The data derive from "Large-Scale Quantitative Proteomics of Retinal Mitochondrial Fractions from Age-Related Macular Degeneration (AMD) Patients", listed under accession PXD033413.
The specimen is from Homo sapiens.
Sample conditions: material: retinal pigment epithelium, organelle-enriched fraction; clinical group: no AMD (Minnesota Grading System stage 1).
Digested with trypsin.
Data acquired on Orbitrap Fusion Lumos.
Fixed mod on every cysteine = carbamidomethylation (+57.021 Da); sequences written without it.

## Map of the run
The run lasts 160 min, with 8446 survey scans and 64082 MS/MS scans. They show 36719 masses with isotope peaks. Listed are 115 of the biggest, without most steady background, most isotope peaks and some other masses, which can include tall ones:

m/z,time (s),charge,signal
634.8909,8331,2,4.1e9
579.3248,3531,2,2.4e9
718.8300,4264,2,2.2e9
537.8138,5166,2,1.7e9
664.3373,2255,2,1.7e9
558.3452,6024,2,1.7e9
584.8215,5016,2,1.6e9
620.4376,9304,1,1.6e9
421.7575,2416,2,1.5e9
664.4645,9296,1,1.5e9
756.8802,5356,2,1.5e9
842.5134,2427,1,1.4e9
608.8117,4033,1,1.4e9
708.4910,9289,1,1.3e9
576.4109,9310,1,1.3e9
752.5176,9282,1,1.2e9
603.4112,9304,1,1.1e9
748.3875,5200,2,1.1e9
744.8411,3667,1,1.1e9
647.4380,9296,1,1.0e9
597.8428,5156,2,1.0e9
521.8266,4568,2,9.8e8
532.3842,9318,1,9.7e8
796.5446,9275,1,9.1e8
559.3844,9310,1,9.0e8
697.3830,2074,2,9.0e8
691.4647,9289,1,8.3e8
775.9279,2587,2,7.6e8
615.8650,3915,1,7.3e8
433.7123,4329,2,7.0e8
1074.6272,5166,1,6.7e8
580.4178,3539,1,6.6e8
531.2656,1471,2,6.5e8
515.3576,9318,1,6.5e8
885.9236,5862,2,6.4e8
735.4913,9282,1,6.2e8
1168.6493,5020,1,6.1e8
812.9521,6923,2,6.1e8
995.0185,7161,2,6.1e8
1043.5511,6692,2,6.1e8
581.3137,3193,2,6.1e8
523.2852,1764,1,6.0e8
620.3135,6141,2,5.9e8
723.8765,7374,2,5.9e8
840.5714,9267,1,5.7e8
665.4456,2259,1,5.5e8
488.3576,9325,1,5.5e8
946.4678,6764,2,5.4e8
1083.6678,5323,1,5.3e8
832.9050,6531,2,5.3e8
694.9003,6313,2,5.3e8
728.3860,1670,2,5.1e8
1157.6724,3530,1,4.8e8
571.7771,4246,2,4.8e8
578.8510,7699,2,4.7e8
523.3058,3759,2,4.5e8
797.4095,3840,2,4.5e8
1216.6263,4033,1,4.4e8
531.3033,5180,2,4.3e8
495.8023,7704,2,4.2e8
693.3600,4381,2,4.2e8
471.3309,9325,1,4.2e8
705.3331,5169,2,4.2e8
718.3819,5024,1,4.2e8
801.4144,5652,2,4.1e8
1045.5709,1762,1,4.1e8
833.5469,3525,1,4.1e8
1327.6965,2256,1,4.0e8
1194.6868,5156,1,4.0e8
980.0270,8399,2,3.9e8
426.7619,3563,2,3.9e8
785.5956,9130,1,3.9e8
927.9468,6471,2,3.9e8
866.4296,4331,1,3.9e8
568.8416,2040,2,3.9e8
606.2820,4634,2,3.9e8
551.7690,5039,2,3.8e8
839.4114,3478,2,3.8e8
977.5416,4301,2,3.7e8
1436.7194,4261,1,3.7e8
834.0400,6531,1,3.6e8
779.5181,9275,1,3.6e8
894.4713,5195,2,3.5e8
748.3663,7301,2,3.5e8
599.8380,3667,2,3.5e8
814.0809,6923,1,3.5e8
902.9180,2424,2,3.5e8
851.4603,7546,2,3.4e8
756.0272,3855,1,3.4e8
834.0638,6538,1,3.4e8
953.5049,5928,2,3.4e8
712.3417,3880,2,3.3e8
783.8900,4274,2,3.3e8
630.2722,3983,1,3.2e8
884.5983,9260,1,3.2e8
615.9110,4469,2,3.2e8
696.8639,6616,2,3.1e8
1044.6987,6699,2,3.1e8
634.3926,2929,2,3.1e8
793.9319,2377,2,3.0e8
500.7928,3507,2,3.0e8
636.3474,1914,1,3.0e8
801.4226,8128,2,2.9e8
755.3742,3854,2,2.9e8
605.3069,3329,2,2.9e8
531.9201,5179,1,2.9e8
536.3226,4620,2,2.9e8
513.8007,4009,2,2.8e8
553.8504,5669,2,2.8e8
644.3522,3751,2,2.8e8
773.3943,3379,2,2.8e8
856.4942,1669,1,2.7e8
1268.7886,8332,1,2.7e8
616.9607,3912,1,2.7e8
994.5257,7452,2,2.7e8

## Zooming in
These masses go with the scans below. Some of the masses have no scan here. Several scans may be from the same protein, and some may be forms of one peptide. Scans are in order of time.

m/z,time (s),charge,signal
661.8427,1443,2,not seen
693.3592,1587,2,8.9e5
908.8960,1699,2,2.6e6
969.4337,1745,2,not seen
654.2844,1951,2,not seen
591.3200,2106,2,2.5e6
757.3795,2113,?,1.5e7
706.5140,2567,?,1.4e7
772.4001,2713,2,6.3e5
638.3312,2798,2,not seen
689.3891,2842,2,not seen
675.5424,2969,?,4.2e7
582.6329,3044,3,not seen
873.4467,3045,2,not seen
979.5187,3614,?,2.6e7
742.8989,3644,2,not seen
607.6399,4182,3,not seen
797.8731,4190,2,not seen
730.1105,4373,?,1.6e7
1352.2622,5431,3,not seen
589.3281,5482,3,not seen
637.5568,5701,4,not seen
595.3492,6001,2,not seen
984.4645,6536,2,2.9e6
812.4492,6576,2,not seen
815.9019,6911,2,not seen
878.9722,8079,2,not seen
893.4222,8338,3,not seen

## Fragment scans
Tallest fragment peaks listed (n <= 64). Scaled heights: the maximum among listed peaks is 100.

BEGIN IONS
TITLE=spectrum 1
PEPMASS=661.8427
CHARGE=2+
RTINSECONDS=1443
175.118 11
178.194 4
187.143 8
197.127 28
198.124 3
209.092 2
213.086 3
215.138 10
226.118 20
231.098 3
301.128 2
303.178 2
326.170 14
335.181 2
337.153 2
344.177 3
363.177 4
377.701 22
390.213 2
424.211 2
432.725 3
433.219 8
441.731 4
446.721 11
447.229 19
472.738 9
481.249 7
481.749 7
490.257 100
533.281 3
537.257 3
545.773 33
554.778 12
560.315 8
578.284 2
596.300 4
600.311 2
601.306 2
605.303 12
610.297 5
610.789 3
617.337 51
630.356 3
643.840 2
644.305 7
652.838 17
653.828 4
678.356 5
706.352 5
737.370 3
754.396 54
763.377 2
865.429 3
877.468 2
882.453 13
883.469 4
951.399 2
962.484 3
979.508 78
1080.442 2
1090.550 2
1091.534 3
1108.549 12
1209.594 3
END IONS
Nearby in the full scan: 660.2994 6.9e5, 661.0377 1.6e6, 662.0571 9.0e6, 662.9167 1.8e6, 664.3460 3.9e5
ID: LTEPQHGLGSQR (99%)
Protein: Stromal interaction molecule 1 (STIM1, Q13586)
Assigned peaks: 175.118: y1; 187.143: a2; 197.127: b2-18; 198.124: int PQ-28; 213.086: int TE-18; 215.138: b2; 226.118: int PQ; 231.098: int TE; 303.178: y2; 326.170: b3-18; 363.177: int PQH; 377.701: y7^2; 390.213: y3; 432.725: y8-18^2; 433.219: y8-17^2; 441.731: y8^2; 447.229: y4; 481.249: y9-18^2; 481.749: y9-17^2; 490.257: y9^2; 533.281: int PQHGL; 545.773: y10-18^2; 554.778: y10^2; 560.315: y5; 596.300: y11-18^2; 600.311: y6-17; 605.303: y11^2; 617.337: y6; 652.838: precursor-18^2; 678.356: a6; 706.352: b6; 737.370: y7-17; 754.396: y7; 763.377: b7; 865.429: y8-17; 882.453: y8; 962.484: y9-17; 979.508: y9; 1108.549: y10; 1209.594: y11

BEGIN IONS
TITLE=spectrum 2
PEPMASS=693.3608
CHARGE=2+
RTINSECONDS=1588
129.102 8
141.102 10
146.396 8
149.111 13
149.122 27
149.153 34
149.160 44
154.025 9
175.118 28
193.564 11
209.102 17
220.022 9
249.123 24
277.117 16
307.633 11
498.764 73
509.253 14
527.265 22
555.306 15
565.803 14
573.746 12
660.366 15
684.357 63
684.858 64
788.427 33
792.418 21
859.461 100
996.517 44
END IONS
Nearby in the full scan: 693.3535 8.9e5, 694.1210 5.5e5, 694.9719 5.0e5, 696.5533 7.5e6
ID: EFLHAQEEVKR (99%)
Protein: 26S proteasome regulatory subunit 6B (PSMC4, P43686)
Assigned peaks: 175.118: y1; 209.102: int HA; 249.123: a2; 277.117: b2; 498.764: y8^2; 509.253: b4-18; 527.265: b4; 555.306: y9^2; 660.366: y5; 684.357: precursor-18^2; 684.858: precursor-18^2 iso1; 788.427: y6; 859.461: y7; 996.517: y8

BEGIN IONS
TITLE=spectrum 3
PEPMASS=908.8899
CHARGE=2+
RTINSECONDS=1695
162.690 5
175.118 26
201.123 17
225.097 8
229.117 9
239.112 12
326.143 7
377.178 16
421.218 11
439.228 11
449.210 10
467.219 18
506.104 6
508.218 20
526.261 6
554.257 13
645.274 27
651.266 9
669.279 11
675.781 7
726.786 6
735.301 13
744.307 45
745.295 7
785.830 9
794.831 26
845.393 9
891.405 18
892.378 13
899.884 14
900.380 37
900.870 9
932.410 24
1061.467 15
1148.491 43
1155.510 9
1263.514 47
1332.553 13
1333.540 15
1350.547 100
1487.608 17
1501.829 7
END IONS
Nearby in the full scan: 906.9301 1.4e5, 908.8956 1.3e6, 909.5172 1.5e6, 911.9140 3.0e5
ID: DLTHSDSESSLHMSDR (99%)
Protein: Stromal interaction molecule 1 (STIM1, Q13586)
Assigned peaks: 175.118: y1; 201.123: a2; 225.097: int HS; 229.117: b2; 239.112: int TH; 326.143: int THS; 377.178: y3; 439.228: a4; 449.210: b4-18; 467.219: b4; 508.218: y4; 526.261: a5; 554.257: b5; 645.274: y5; 651.266: b6-18; 669.279: b6; 675.781: y12^2; 735.301: y13-18^2; 744.307: y13^2; 785.830: y14-18^2; 794.831: y14^2; 845.393: y7; 899.884: precursor-18^2; 900.380: precursor-17^2; 932.410: y8; 1061.467: y9; 1148.491: y10; 1263.514: y11; 1332.553: y12-18; 1333.540: y12-17; 1350.547: y12; 1487.608: y13

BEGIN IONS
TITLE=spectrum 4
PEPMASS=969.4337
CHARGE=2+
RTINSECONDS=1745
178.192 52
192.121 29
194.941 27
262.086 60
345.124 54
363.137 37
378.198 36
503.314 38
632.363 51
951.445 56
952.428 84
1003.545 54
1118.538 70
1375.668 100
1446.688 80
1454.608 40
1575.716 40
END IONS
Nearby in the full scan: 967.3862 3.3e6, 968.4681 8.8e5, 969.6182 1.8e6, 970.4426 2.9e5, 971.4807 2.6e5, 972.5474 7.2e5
ID: CTTEAEQDIEEEKVEK (99%)
Protein: RELT-like protein 1 (RELL1, Q8IUW5)
Assigned peaks: 262.086: b2; 345.124: b3-18; 363.137: b3; 503.314: y4; 632.363: y5; 1003.545: y8; 1118.538: y9; 1375.668: y11; 1446.688: y12; 1575.716: y13

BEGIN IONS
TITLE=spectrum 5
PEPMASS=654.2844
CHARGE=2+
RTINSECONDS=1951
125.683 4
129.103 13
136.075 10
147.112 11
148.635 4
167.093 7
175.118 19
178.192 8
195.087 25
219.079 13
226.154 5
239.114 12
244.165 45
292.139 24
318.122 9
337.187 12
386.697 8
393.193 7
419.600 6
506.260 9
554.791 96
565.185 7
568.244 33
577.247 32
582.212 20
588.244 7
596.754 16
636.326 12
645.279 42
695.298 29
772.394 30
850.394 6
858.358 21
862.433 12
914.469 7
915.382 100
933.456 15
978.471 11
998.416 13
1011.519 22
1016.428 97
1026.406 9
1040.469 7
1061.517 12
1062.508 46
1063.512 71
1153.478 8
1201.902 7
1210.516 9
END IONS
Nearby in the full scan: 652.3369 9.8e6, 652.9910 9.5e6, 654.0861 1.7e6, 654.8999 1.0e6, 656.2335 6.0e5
ID: PGHTGYLSCCR (99%)
Protein: Guanine nucleotide-binding protein G(I)/G(S)/G(T) subunit beta-2 (GNB2, P62879) (or a close relative)
Assigned peaks: 136.075: imm Y; 167.093: int GH-28; 175.118: y1; 195.087: int GH; 239.114: int HT; 292.139: b3; 318.122: y2-17; 393.193: b4; 565.185: y4-17; 568.244: y9-18^2; 577.247: y9^2; 582.212: y4; 596.754: y10-18^2; 645.279: precursor-18^2; 695.298: y5; 858.358: y6; 915.382: y7; 998.416: y8-18; 1016.428: y8; 1153.478: y9; 1210.516: y10

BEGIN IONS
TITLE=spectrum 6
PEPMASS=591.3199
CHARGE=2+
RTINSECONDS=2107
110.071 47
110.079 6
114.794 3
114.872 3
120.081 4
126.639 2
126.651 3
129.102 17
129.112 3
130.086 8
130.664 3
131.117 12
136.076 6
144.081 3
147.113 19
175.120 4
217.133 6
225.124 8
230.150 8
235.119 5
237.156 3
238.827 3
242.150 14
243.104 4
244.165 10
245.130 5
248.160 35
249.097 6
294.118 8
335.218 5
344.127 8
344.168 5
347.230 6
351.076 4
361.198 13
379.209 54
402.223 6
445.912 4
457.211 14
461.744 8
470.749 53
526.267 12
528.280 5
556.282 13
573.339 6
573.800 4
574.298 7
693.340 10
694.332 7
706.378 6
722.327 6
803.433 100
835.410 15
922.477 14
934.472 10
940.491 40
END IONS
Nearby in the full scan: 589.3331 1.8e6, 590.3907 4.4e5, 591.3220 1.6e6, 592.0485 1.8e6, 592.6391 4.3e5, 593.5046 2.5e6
ID: LQHPDMLVTK (99%)
Protein: Band 4.1-like protein 1 (EPB41L1, Q9H4G0)
Assigned peaks: 110.071: imm H; 129.102: y1-18; 130.086: y1-17; 147.113: y1; 225.124: b2-17; 230.150: y2-18; 235.119: int HP; 242.150: b2; 245.130: int ML; 248.160: y2; 344.127: int PDM; 347.230: y3; 361.198: b3-18; 379.209: b3; 402.223: y7^2; 457.211: int PDML; 461.744: y8-18^2; 470.749: y8^2; 526.267: y9-17^2; 556.282: int PDMLV; 573.339: y5-18; 694.332: a6; 706.378: y6; 722.327: b6; 803.433: y7; 835.410: b7; 922.477: y8-18; 934.472: b8; 940.491: y8

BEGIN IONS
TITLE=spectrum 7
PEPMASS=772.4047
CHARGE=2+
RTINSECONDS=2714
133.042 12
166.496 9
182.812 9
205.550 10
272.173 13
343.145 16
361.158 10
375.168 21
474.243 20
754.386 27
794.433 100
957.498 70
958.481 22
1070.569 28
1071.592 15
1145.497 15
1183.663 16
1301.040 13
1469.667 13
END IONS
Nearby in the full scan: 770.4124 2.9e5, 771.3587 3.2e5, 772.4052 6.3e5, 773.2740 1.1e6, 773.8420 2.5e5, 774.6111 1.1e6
ID: VTCLLYPHQVSAR (90%)
Protein: WD repeat-containing protein 7 (WDR7, Q9Y4E6)
Assigned peaks: 133.042: imm C(cam); 343.145: b3-18; 361.158: b3; 474.243: b4; 794.433: y7; 957.498: y8; 1070.569: y9; 1183.663: y10

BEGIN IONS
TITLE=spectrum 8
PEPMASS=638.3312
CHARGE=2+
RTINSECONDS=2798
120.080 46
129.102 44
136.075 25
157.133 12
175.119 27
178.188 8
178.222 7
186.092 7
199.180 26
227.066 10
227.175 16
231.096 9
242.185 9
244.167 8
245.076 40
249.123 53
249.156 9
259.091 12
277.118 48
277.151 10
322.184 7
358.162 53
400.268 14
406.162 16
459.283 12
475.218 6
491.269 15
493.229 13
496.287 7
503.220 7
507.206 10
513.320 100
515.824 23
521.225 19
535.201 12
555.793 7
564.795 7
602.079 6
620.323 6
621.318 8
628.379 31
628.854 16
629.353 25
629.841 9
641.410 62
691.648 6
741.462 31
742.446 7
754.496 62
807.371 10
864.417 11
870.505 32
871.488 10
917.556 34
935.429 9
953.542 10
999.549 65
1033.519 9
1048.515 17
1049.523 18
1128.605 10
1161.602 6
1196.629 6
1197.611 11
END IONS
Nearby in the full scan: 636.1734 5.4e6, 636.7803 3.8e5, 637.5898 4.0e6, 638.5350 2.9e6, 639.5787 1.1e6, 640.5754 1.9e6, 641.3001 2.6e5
ID: FEEELDIRPK (99%)
Protein: Solute carrier family 12 member 4 (SLC12A4, Q9UP95)
Assigned peaks: 120.080: imm F; 129.102: y1-18; 244.167: y2; 249.123: a2; 277.118: b2; 358.162: int ELD; 400.268: y3; 406.162: b3; 491.269: y8-18^2; 507.206: a4; 535.201: b4; 555.793: y9-18^2; 564.795: y9^2; 628.379: y5; 741.462: y6; 870.505: y7; 999.549: y8; 1128.605: y9

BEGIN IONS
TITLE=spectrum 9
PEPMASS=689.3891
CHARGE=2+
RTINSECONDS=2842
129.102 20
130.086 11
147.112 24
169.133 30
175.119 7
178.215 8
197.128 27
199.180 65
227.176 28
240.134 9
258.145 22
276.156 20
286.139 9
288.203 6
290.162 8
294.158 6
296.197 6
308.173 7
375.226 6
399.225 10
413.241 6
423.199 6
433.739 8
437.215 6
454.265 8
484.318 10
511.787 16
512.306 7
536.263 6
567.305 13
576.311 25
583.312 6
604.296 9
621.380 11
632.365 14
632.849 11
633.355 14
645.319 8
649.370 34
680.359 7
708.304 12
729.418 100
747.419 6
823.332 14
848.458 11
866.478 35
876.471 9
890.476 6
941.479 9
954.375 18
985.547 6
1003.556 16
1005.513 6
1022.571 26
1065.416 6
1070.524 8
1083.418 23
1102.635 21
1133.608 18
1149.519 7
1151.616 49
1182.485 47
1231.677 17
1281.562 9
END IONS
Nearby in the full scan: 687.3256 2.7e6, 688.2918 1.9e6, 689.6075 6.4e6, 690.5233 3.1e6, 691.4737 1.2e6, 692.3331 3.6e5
ID: LIEGVHPGSLVEK (99%)
Protein: Stromal interaction molecule 1 (STIM1, Q13586)
Assigned peaks: 129.102: y1-18; 130.086: y1-17; 147.112: y1; 199.180: a2; 227.176: b2; 258.145: y2-18; 276.156: y2; 286.139: int EGV; 294.158: int GVH; 308.173: y6-17^2; 375.226: y3; 399.225: int IEGV; 413.241: b4; 423.199: int EGVH; 433.739: y8^2; 454.265: int PGSLV; 484.318: a5; 511.787: y10^2; 512.306: b5; 567.305: y11-18^2; 576.311: y11^2; 583.312: int PGSLVE; 632.365: y6; 632.849: y12^2; 633.355: y12^2 iso1; 649.370: b6; 729.418: y7; 848.458: y8-18; 866.478: y8; 890.476: b9; 985.547: b10-18; 1003.556: b10; 1022.571: y10; 1102.635: b11; 1133.608: y11-18; 1151.616: y11; 1231.677: b12

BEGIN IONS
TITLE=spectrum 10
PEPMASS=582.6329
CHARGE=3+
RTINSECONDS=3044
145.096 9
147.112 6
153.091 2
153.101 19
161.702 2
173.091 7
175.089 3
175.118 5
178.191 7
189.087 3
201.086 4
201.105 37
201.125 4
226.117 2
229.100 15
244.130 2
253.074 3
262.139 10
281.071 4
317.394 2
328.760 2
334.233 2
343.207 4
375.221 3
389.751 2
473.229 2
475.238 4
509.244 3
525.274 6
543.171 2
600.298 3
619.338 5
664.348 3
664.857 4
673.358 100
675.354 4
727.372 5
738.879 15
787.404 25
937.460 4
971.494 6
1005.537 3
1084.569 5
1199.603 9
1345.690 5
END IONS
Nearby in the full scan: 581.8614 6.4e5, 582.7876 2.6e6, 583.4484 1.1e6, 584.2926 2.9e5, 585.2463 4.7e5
ID: ATPMPSRPSTTPFIDK (99%)
Protein: Microtubule-associated protein 4 (MAP4, P27816)
Assigned peaks: 145.096: a2; 147.112: y1; 173.091: b2; 189.087: int ST; 201.105: int PM-28; 229.100: int PM; 244.130: y2-18; 262.139: y2; 375.221: y3; 525.274: y14^3; 619.338: y5; 664.348: y12-18^2; 664.857: y12-17^2; 673.358: y12^2; 738.879: y13^2; 787.404: y14^2; 1005.537: y9; 1345.690: y12

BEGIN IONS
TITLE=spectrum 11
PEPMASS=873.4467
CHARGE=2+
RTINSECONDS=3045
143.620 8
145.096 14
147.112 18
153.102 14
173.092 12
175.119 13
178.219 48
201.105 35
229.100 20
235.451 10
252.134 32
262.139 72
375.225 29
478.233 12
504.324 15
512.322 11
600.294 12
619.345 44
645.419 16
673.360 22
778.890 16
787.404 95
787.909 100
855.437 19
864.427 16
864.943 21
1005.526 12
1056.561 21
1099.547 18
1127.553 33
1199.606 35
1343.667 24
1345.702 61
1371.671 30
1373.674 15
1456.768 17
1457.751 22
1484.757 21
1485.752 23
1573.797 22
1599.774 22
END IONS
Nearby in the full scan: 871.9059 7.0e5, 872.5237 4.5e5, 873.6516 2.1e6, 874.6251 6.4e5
The same neutral mass as scan 10, at another charge and at about the same time. Recurring here: scan 10's y1, y2, y3, y5, y9, y12, y12^2 and y14^2.
ID: ATPMPSRPSTTPFIDK (90%)
Protein: Microtubule-associated protein 4 (MAP4, P27816)
Assigned peaks: 145.096: a2; 147.112: y1; 173.092: b2; 201.105: int PM-28; 229.100: int PM; 252.134: b3-18; 262.139: y2; 375.225: y3; 619.345: y5; 673.360: y12^2; 778.890: y14-17^2; 787.404: y14^2; 787.909: y14^2 iso1; 864.943: precursor-17^2; 1005.526: y9; 1127.553: b11; 1345.702: y12; 1371.671: b13; 1456.768: a14; 1484.757: b14; 1485.752: b14 iso1; 1573.797: y14; 1599.774: b15

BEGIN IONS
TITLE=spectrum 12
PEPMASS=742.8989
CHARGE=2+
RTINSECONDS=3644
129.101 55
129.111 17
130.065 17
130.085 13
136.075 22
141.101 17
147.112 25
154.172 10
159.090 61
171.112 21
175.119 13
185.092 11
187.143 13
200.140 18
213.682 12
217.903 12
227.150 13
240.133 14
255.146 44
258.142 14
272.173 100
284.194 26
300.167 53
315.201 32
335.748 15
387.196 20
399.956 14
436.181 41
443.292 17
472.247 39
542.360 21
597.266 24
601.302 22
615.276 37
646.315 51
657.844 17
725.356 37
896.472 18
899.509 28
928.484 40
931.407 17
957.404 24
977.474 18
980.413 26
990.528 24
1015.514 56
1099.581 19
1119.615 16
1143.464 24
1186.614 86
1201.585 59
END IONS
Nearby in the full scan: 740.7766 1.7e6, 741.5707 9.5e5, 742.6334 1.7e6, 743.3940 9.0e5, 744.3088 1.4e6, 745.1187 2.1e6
ID: VAIWSGKPPICEK (99%)
Protein: Membrane cofactor protein (CD46, P15529)
Assigned peaks: 129.101: y1-18; 130.085: y1-17; 147.112: y1; 159.090: imm W; 171.112: b2; 258.142: y2-18; 284.194: b3; 436.181: y3; 597.266: int PPICE; 601.302: y10^2; 646.315: y5; 657.844: y11^2; 725.356: y6-18; 928.484: y8; 1015.514: y9; 1201.585: y10

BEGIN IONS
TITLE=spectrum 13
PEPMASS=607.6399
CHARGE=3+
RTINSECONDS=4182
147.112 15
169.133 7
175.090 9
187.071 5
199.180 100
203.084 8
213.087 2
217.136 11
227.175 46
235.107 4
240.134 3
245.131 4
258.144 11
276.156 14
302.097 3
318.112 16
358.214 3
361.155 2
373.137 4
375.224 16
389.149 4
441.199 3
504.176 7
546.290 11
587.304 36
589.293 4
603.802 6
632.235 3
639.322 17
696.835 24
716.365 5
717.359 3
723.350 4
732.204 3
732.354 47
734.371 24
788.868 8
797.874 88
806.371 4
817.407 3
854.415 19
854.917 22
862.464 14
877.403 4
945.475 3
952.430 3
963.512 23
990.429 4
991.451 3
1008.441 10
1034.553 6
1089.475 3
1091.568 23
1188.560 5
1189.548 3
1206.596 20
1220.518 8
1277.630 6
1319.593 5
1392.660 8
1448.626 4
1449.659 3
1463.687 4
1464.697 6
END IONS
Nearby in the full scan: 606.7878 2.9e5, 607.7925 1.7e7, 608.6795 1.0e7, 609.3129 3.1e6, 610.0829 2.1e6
ID: ILMADADGATKFPDVEK (99%)
Protein: Dolichyl-phosphate beta-glucosyltransferase (ALG5, Q9Y673)
Assigned peaks: 147.112: y1; 175.090: int MA-28; 187.071: int AD; 199.180: a2; 203.084: int MA; 213.087: int PD; 217.136: int LM-28; 227.175: b2; 245.131: int LM; 258.144: y2-18; 276.156: y2; 302.097: int DAD; 318.112: int MAD; 358.214: b3; 373.137: int ADAD; 375.224: y3; 389.149: int MADA; 441.199: int PDVE; 546.290: y10^2; 587.304: y5; 603.802: y11^2; 639.322: y12^2; 696.835: y13^2; 716.365: y6-18; 723.350: y14-18^2; 732.354: y14^2; 734.371: y6; 788.868: y15-18^2; 797.874: y15^2; 854.415: y16^2; 854.917: y16^2 iso1; 862.464: y7; 963.512: y8; 1034.553: y9; 1091.568: y10; 1206.596: y11; 1277.630: y12; 1392.660: y13; 1463.687: y14; 1464.697: y14 iso1

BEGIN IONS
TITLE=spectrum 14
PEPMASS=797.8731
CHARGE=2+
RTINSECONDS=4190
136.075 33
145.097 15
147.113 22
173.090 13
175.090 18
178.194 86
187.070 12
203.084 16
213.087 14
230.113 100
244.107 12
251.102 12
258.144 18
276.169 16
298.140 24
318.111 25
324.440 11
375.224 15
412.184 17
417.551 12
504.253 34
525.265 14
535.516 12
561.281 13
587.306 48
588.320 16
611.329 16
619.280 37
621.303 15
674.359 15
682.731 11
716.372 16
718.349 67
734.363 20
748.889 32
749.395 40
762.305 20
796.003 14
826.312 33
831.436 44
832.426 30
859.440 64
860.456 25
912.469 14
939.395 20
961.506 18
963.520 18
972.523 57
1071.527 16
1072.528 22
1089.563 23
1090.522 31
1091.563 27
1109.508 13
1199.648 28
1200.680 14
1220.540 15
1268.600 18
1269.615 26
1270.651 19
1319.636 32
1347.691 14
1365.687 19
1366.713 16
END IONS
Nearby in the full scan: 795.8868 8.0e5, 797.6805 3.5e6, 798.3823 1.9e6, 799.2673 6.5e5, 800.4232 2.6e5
Compared with scan 13, this peptide measures about 226.17 Da lighter. The peaks in common include that scan's y1, y3, y5, y6, y8 and y10.
ID: MADADGATKFPDVEK (99%)
Protein: Dolichyl-phosphate beta-glucosyltransferase (ALG5, Q9Y673)
Assigned peaks: 147.113: y1; 175.090: a2; 203.084: b2; 258.144: y2-18; 318.111: b3; 375.224: y3; 587.306: y5; 716.372: y6-18; 734.363: y6; 963.520: y8; 1091.563: y10; 1220.540: b12

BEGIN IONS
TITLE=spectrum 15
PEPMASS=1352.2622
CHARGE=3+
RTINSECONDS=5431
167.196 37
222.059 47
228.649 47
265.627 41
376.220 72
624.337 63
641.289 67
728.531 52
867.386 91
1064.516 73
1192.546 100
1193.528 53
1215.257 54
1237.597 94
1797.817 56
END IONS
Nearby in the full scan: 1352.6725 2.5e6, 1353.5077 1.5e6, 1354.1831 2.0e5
ID: EREPEPEPVEANSEESDSVFSENTEDLQEQFTTQK (60%)
Protein: Transport and Golgi organization protein 1 homolog (MIA3, Q5JRA6), if the peptide is right
Assigned peaks: 376.220: y3; 624.337: y5; 641.289: b5; 867.386: b7; 1192.546: b10; 1237.597: y10; 1797.817: y15

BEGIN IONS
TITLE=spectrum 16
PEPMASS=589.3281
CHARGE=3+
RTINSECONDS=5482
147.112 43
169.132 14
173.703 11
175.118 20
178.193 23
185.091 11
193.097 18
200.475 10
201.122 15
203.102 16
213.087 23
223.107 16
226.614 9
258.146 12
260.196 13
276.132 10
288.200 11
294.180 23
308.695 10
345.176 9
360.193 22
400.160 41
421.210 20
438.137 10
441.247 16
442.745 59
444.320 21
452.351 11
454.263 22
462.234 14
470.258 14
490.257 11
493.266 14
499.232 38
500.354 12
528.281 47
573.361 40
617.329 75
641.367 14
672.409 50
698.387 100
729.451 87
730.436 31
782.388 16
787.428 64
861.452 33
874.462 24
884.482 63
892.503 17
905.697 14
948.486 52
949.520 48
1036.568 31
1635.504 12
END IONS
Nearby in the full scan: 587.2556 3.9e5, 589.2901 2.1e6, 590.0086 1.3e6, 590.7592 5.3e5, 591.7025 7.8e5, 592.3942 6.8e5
ID: KEPVYLSGYGVELAIK (99%)
Protein: UDP-glucose:glycoprotein glucosyltransferase 1 (UGGT1, Q9NYU2)
Assigned peaks: 147.112: y1; 258.146: b2; 260.196: y2; 360.193: int PVY; 421.210: int YLSG; 444.320: y4; 454.263: b4; 573.361: y5; 617.329: b5; 729.451: y7; 874.462: b8; 892.503: y8; 949.520: y9; 1036.568: y10

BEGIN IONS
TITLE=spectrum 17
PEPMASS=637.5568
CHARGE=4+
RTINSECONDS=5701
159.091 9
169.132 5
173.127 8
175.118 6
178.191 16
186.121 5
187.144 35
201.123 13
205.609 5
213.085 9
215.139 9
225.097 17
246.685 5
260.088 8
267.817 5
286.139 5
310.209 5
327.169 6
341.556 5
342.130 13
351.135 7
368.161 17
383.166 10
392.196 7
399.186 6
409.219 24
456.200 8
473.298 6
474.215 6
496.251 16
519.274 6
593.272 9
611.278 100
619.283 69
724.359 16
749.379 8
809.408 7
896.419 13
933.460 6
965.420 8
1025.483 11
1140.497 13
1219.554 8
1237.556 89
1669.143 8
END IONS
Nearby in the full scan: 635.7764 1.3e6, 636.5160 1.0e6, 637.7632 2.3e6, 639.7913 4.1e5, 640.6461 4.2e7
ID: HSTGIDIGDSLTIPDEFTEDEKK (99%)
Protein: Mitochondrial adenyl nucleotide antiporter SLC25A24 (SLC25A24, Q6NUK1)
Assigned peaks: 173.127: int SL-28; 187.144: int LT-28; 201.123: int SL; 213.085: int PD; 215.139: int LT; 225.097: b2; 260.088: int GDS; 286.139: int GID; 342.130: int PDE; 383.166: b4; 496.251: b5; 519.274: y4; 593.272: b6-18; 611.278: b6; 619.283: y10^2; 724.359: b7; 749.379: y6; 896.419: b9; 965.420: b10-18; 1025.483: y8; 1140.497: y9; 1219.554: y10-18; 1237.556: y10

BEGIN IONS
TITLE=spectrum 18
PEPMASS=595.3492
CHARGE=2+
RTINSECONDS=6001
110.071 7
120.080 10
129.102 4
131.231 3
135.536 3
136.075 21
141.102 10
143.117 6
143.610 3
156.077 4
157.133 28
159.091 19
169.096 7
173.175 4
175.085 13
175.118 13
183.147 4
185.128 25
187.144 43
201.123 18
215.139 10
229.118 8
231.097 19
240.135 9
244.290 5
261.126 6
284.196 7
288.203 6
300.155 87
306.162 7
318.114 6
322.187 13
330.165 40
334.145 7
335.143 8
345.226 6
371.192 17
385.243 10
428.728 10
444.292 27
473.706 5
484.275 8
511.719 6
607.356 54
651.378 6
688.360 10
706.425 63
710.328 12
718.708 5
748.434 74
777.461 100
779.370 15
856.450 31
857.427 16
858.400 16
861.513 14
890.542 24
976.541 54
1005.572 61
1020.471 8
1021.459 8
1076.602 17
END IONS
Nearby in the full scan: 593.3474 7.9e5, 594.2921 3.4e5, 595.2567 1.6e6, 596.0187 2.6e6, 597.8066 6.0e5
ID: LADLAVYGVLR (99%)
Protein: Prostaglandin E synthase 2 (PTGES2, Q9H7Z7)
Assigned peaks: 136.075: imm Y; 157.133: a2; 175.118: y1; 185.128: b2; 201.123: int DL-28; 229.118: int DL; 284.196: int LAV; 288.203: y2; 300.155: b3; 371.192: int ADLA; 444.292: y4; 484.275: b5; 607.356: y5; 706.425: y6; 777.461: y7; 890.542: y8; 1005.572: y9; 1076.602: y10

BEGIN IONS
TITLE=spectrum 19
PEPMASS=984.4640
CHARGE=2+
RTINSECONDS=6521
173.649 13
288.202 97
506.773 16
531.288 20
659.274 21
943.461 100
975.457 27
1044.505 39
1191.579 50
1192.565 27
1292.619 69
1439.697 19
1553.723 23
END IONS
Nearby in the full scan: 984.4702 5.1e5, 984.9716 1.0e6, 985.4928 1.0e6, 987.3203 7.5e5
ID: QASQNFTFTPEWGADLR (99%)
Protein: Asparaginyl-tRNA synthetase (NARS2, Q96I59)
Assigned peaks: 288.202: y2; 531.288: y5; 659.274: b6-17; 943.461: y8; 975.457: precursor-18^2; 1044.505: y9; 1191.579: y10; 1292.619: y11; 1439.697: y12; 1553.723: y13

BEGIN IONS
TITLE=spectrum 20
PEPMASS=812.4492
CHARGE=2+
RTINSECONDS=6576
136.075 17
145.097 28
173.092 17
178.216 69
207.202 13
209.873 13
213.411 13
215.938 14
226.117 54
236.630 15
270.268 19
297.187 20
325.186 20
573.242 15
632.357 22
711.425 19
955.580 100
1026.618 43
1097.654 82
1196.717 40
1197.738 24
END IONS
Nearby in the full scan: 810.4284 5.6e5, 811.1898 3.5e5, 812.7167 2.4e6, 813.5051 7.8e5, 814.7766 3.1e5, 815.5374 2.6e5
ID: DSPGAVAAPLISGVEIK (90%)
Protein: Intermembrane lipid transfer protein VPS13D (VPS13D, Q5THJ4)
Assigned peaks: 226.117: int PGA; 325.186: int PGAV; 632.357: y6; 711.425: y15^2; 955.580: y9; 1026.618: y10; 1097.654: y11; 1196.717: y12

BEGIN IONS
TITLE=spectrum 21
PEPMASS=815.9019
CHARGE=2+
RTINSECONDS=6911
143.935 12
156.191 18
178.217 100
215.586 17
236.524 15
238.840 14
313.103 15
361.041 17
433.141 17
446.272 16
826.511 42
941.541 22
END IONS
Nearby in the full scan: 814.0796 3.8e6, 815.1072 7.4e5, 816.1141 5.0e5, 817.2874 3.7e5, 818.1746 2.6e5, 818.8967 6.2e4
ID: AGSCWQDPLAVALSR (60%)
Protein: Mitogen-activated protein kinase kinase kinase 6 (MAP3K6, O95382), if the peptide is right
Assigned peaks: 446.272: y4; 826.511: y8; 941.541: y9

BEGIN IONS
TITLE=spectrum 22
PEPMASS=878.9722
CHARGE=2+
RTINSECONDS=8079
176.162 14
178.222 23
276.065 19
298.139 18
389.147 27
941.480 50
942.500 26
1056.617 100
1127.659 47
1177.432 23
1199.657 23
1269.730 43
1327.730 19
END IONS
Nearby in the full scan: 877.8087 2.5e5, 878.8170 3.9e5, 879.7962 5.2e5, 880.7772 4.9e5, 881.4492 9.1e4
ID: DCLVAAAPYGGPIALLR (90%)
Protein: Vacuolar protein sorting-associated protein 16 homolog (VPS16, Q9H269)
Assigned peaks: 276.065: b2; 389.147: b3; 1056.617: y10; 1127.659: y11; 1269.730: y13

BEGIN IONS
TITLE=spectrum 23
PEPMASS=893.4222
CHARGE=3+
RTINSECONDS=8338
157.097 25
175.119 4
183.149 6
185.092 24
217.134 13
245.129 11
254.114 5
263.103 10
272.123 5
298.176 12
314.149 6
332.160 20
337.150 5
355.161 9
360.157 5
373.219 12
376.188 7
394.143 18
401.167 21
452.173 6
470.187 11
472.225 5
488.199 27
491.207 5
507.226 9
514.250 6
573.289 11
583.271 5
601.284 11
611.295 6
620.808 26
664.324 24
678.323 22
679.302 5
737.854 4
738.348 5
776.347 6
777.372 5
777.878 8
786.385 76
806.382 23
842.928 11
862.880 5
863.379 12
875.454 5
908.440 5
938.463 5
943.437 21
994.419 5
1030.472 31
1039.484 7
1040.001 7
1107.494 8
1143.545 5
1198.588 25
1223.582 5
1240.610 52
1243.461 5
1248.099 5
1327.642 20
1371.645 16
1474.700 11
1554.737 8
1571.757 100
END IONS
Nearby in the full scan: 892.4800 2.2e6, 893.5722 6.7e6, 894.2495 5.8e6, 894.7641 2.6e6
ID: SPSTDIFDMIPFSPISHQSSMPTR (99%)
Protein: PTB domain-containing engulfment adapter protein 1 (GULP1, Q9UBP9)
Assigned peaks: 157.097: a2; 175.119: y1; 185.092: b2; 245.129: int MI; 254.114: b3-18; 263.103: int FD; 272.123: b3; 298.176: int SPI; 314.149: int PFS-18; 332.160: int PFS; 355.161: b4-18; 360.157: int DMI; 373.219: y3; 376.188: int DIF; 394.143: int FDM; 401.167: int PSTD; 470.187: b5-18; 472.225: y8^2; 488.199: b5; 507.226: y9-17^2; 514.250: int PSTDI; 573.289: a6; 583.271: b6-18; 601.284: b6; 620.808: y11^2; 664.324: y12^2; 678.323: y6; 737.854: y13^2; 777.372: y14-18^2; 777.878: y14-17^2; 786.385: y14^2; 806.382: y7; 842.928: y15^2; 863.379: b8; 908.440: y16^2; 943.437: y8; 994.419: b9; 1030.472: y9; 1039.484: y18^2; 1107.494: b10; 1143.545: y10; 1223.582: y11-17; 1240.610: y11; 1327.642: y12; 1474.700: y13; 1554.737: y14-17; 1571.757: y14

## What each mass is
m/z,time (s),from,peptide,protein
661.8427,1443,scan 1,LTEPQHGLGSQR,STIM1
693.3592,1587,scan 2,EFLHAQEEVKR,PSMC4
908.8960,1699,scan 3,DLTHSDSESSLHMSDR,STIM1
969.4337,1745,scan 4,CTTEAEQDIEEEKVEK,RELL1
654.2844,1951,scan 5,PGHTGYLSCCR,GNB2 (or a close relative)
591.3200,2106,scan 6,LQHPDMLVTK,EPB41L1
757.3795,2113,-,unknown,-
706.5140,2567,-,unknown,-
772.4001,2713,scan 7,VTCLLYPHQVSAR,WDR7
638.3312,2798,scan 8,FEEELDIRPK,SLC12A4
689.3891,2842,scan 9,LIEGVHPGSLVEK,STIM1
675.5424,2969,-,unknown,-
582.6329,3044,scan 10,ATPMPSRPSTTPFIDK,MAP4
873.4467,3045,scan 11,ATPMPSRPSTTPFIDK,MAP4
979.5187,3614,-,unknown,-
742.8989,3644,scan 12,VAIWSGKPPICEK,CD46
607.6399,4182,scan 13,ILMADADGATKFPDVEK,ALG5
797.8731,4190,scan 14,MADADGATKFPDVEK,ALG5
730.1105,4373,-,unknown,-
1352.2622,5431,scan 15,EREPEPEPVEANSEESDSVFSENTEDLQEQFTTQK (uncertain),"MIA3, if the peptide is right"
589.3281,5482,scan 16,KEPVYLSGYGVELAIK,UGGT1
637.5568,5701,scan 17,HSTGIDIGDSLTIPDEFTEDEKK,SLC25A24
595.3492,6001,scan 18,LADLAVYGVLR,PTGES2
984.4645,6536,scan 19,QASQNFTFTPEWGADLR,NARS2
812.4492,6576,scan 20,DSPGAVAAPLISGVEIK,VPS13D
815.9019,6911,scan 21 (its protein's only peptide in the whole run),AGSCWQDPLAVALSR (uncertain),"MAP3K6, if the peptide is right (rests on one peptide)"
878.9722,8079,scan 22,DCLVAAAPYGGPIALLR,VPS16
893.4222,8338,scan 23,SPSTDIFDMIPFSPISHQSSMPTR,GULP1

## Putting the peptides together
- Scans 1, 3 and 9: 3 peptides of Stromal interaction molecule 1 (STIM1, Q13586). These scans cover residues 503-530 and 559-571 of its 685 residues.
- Scans 13 and 14: 2 peptides of Dolichyl-phosphate beta-glucosyltransferase (ALG5, Q9Y673). These scans cover residues 159-175 of its 324 residues.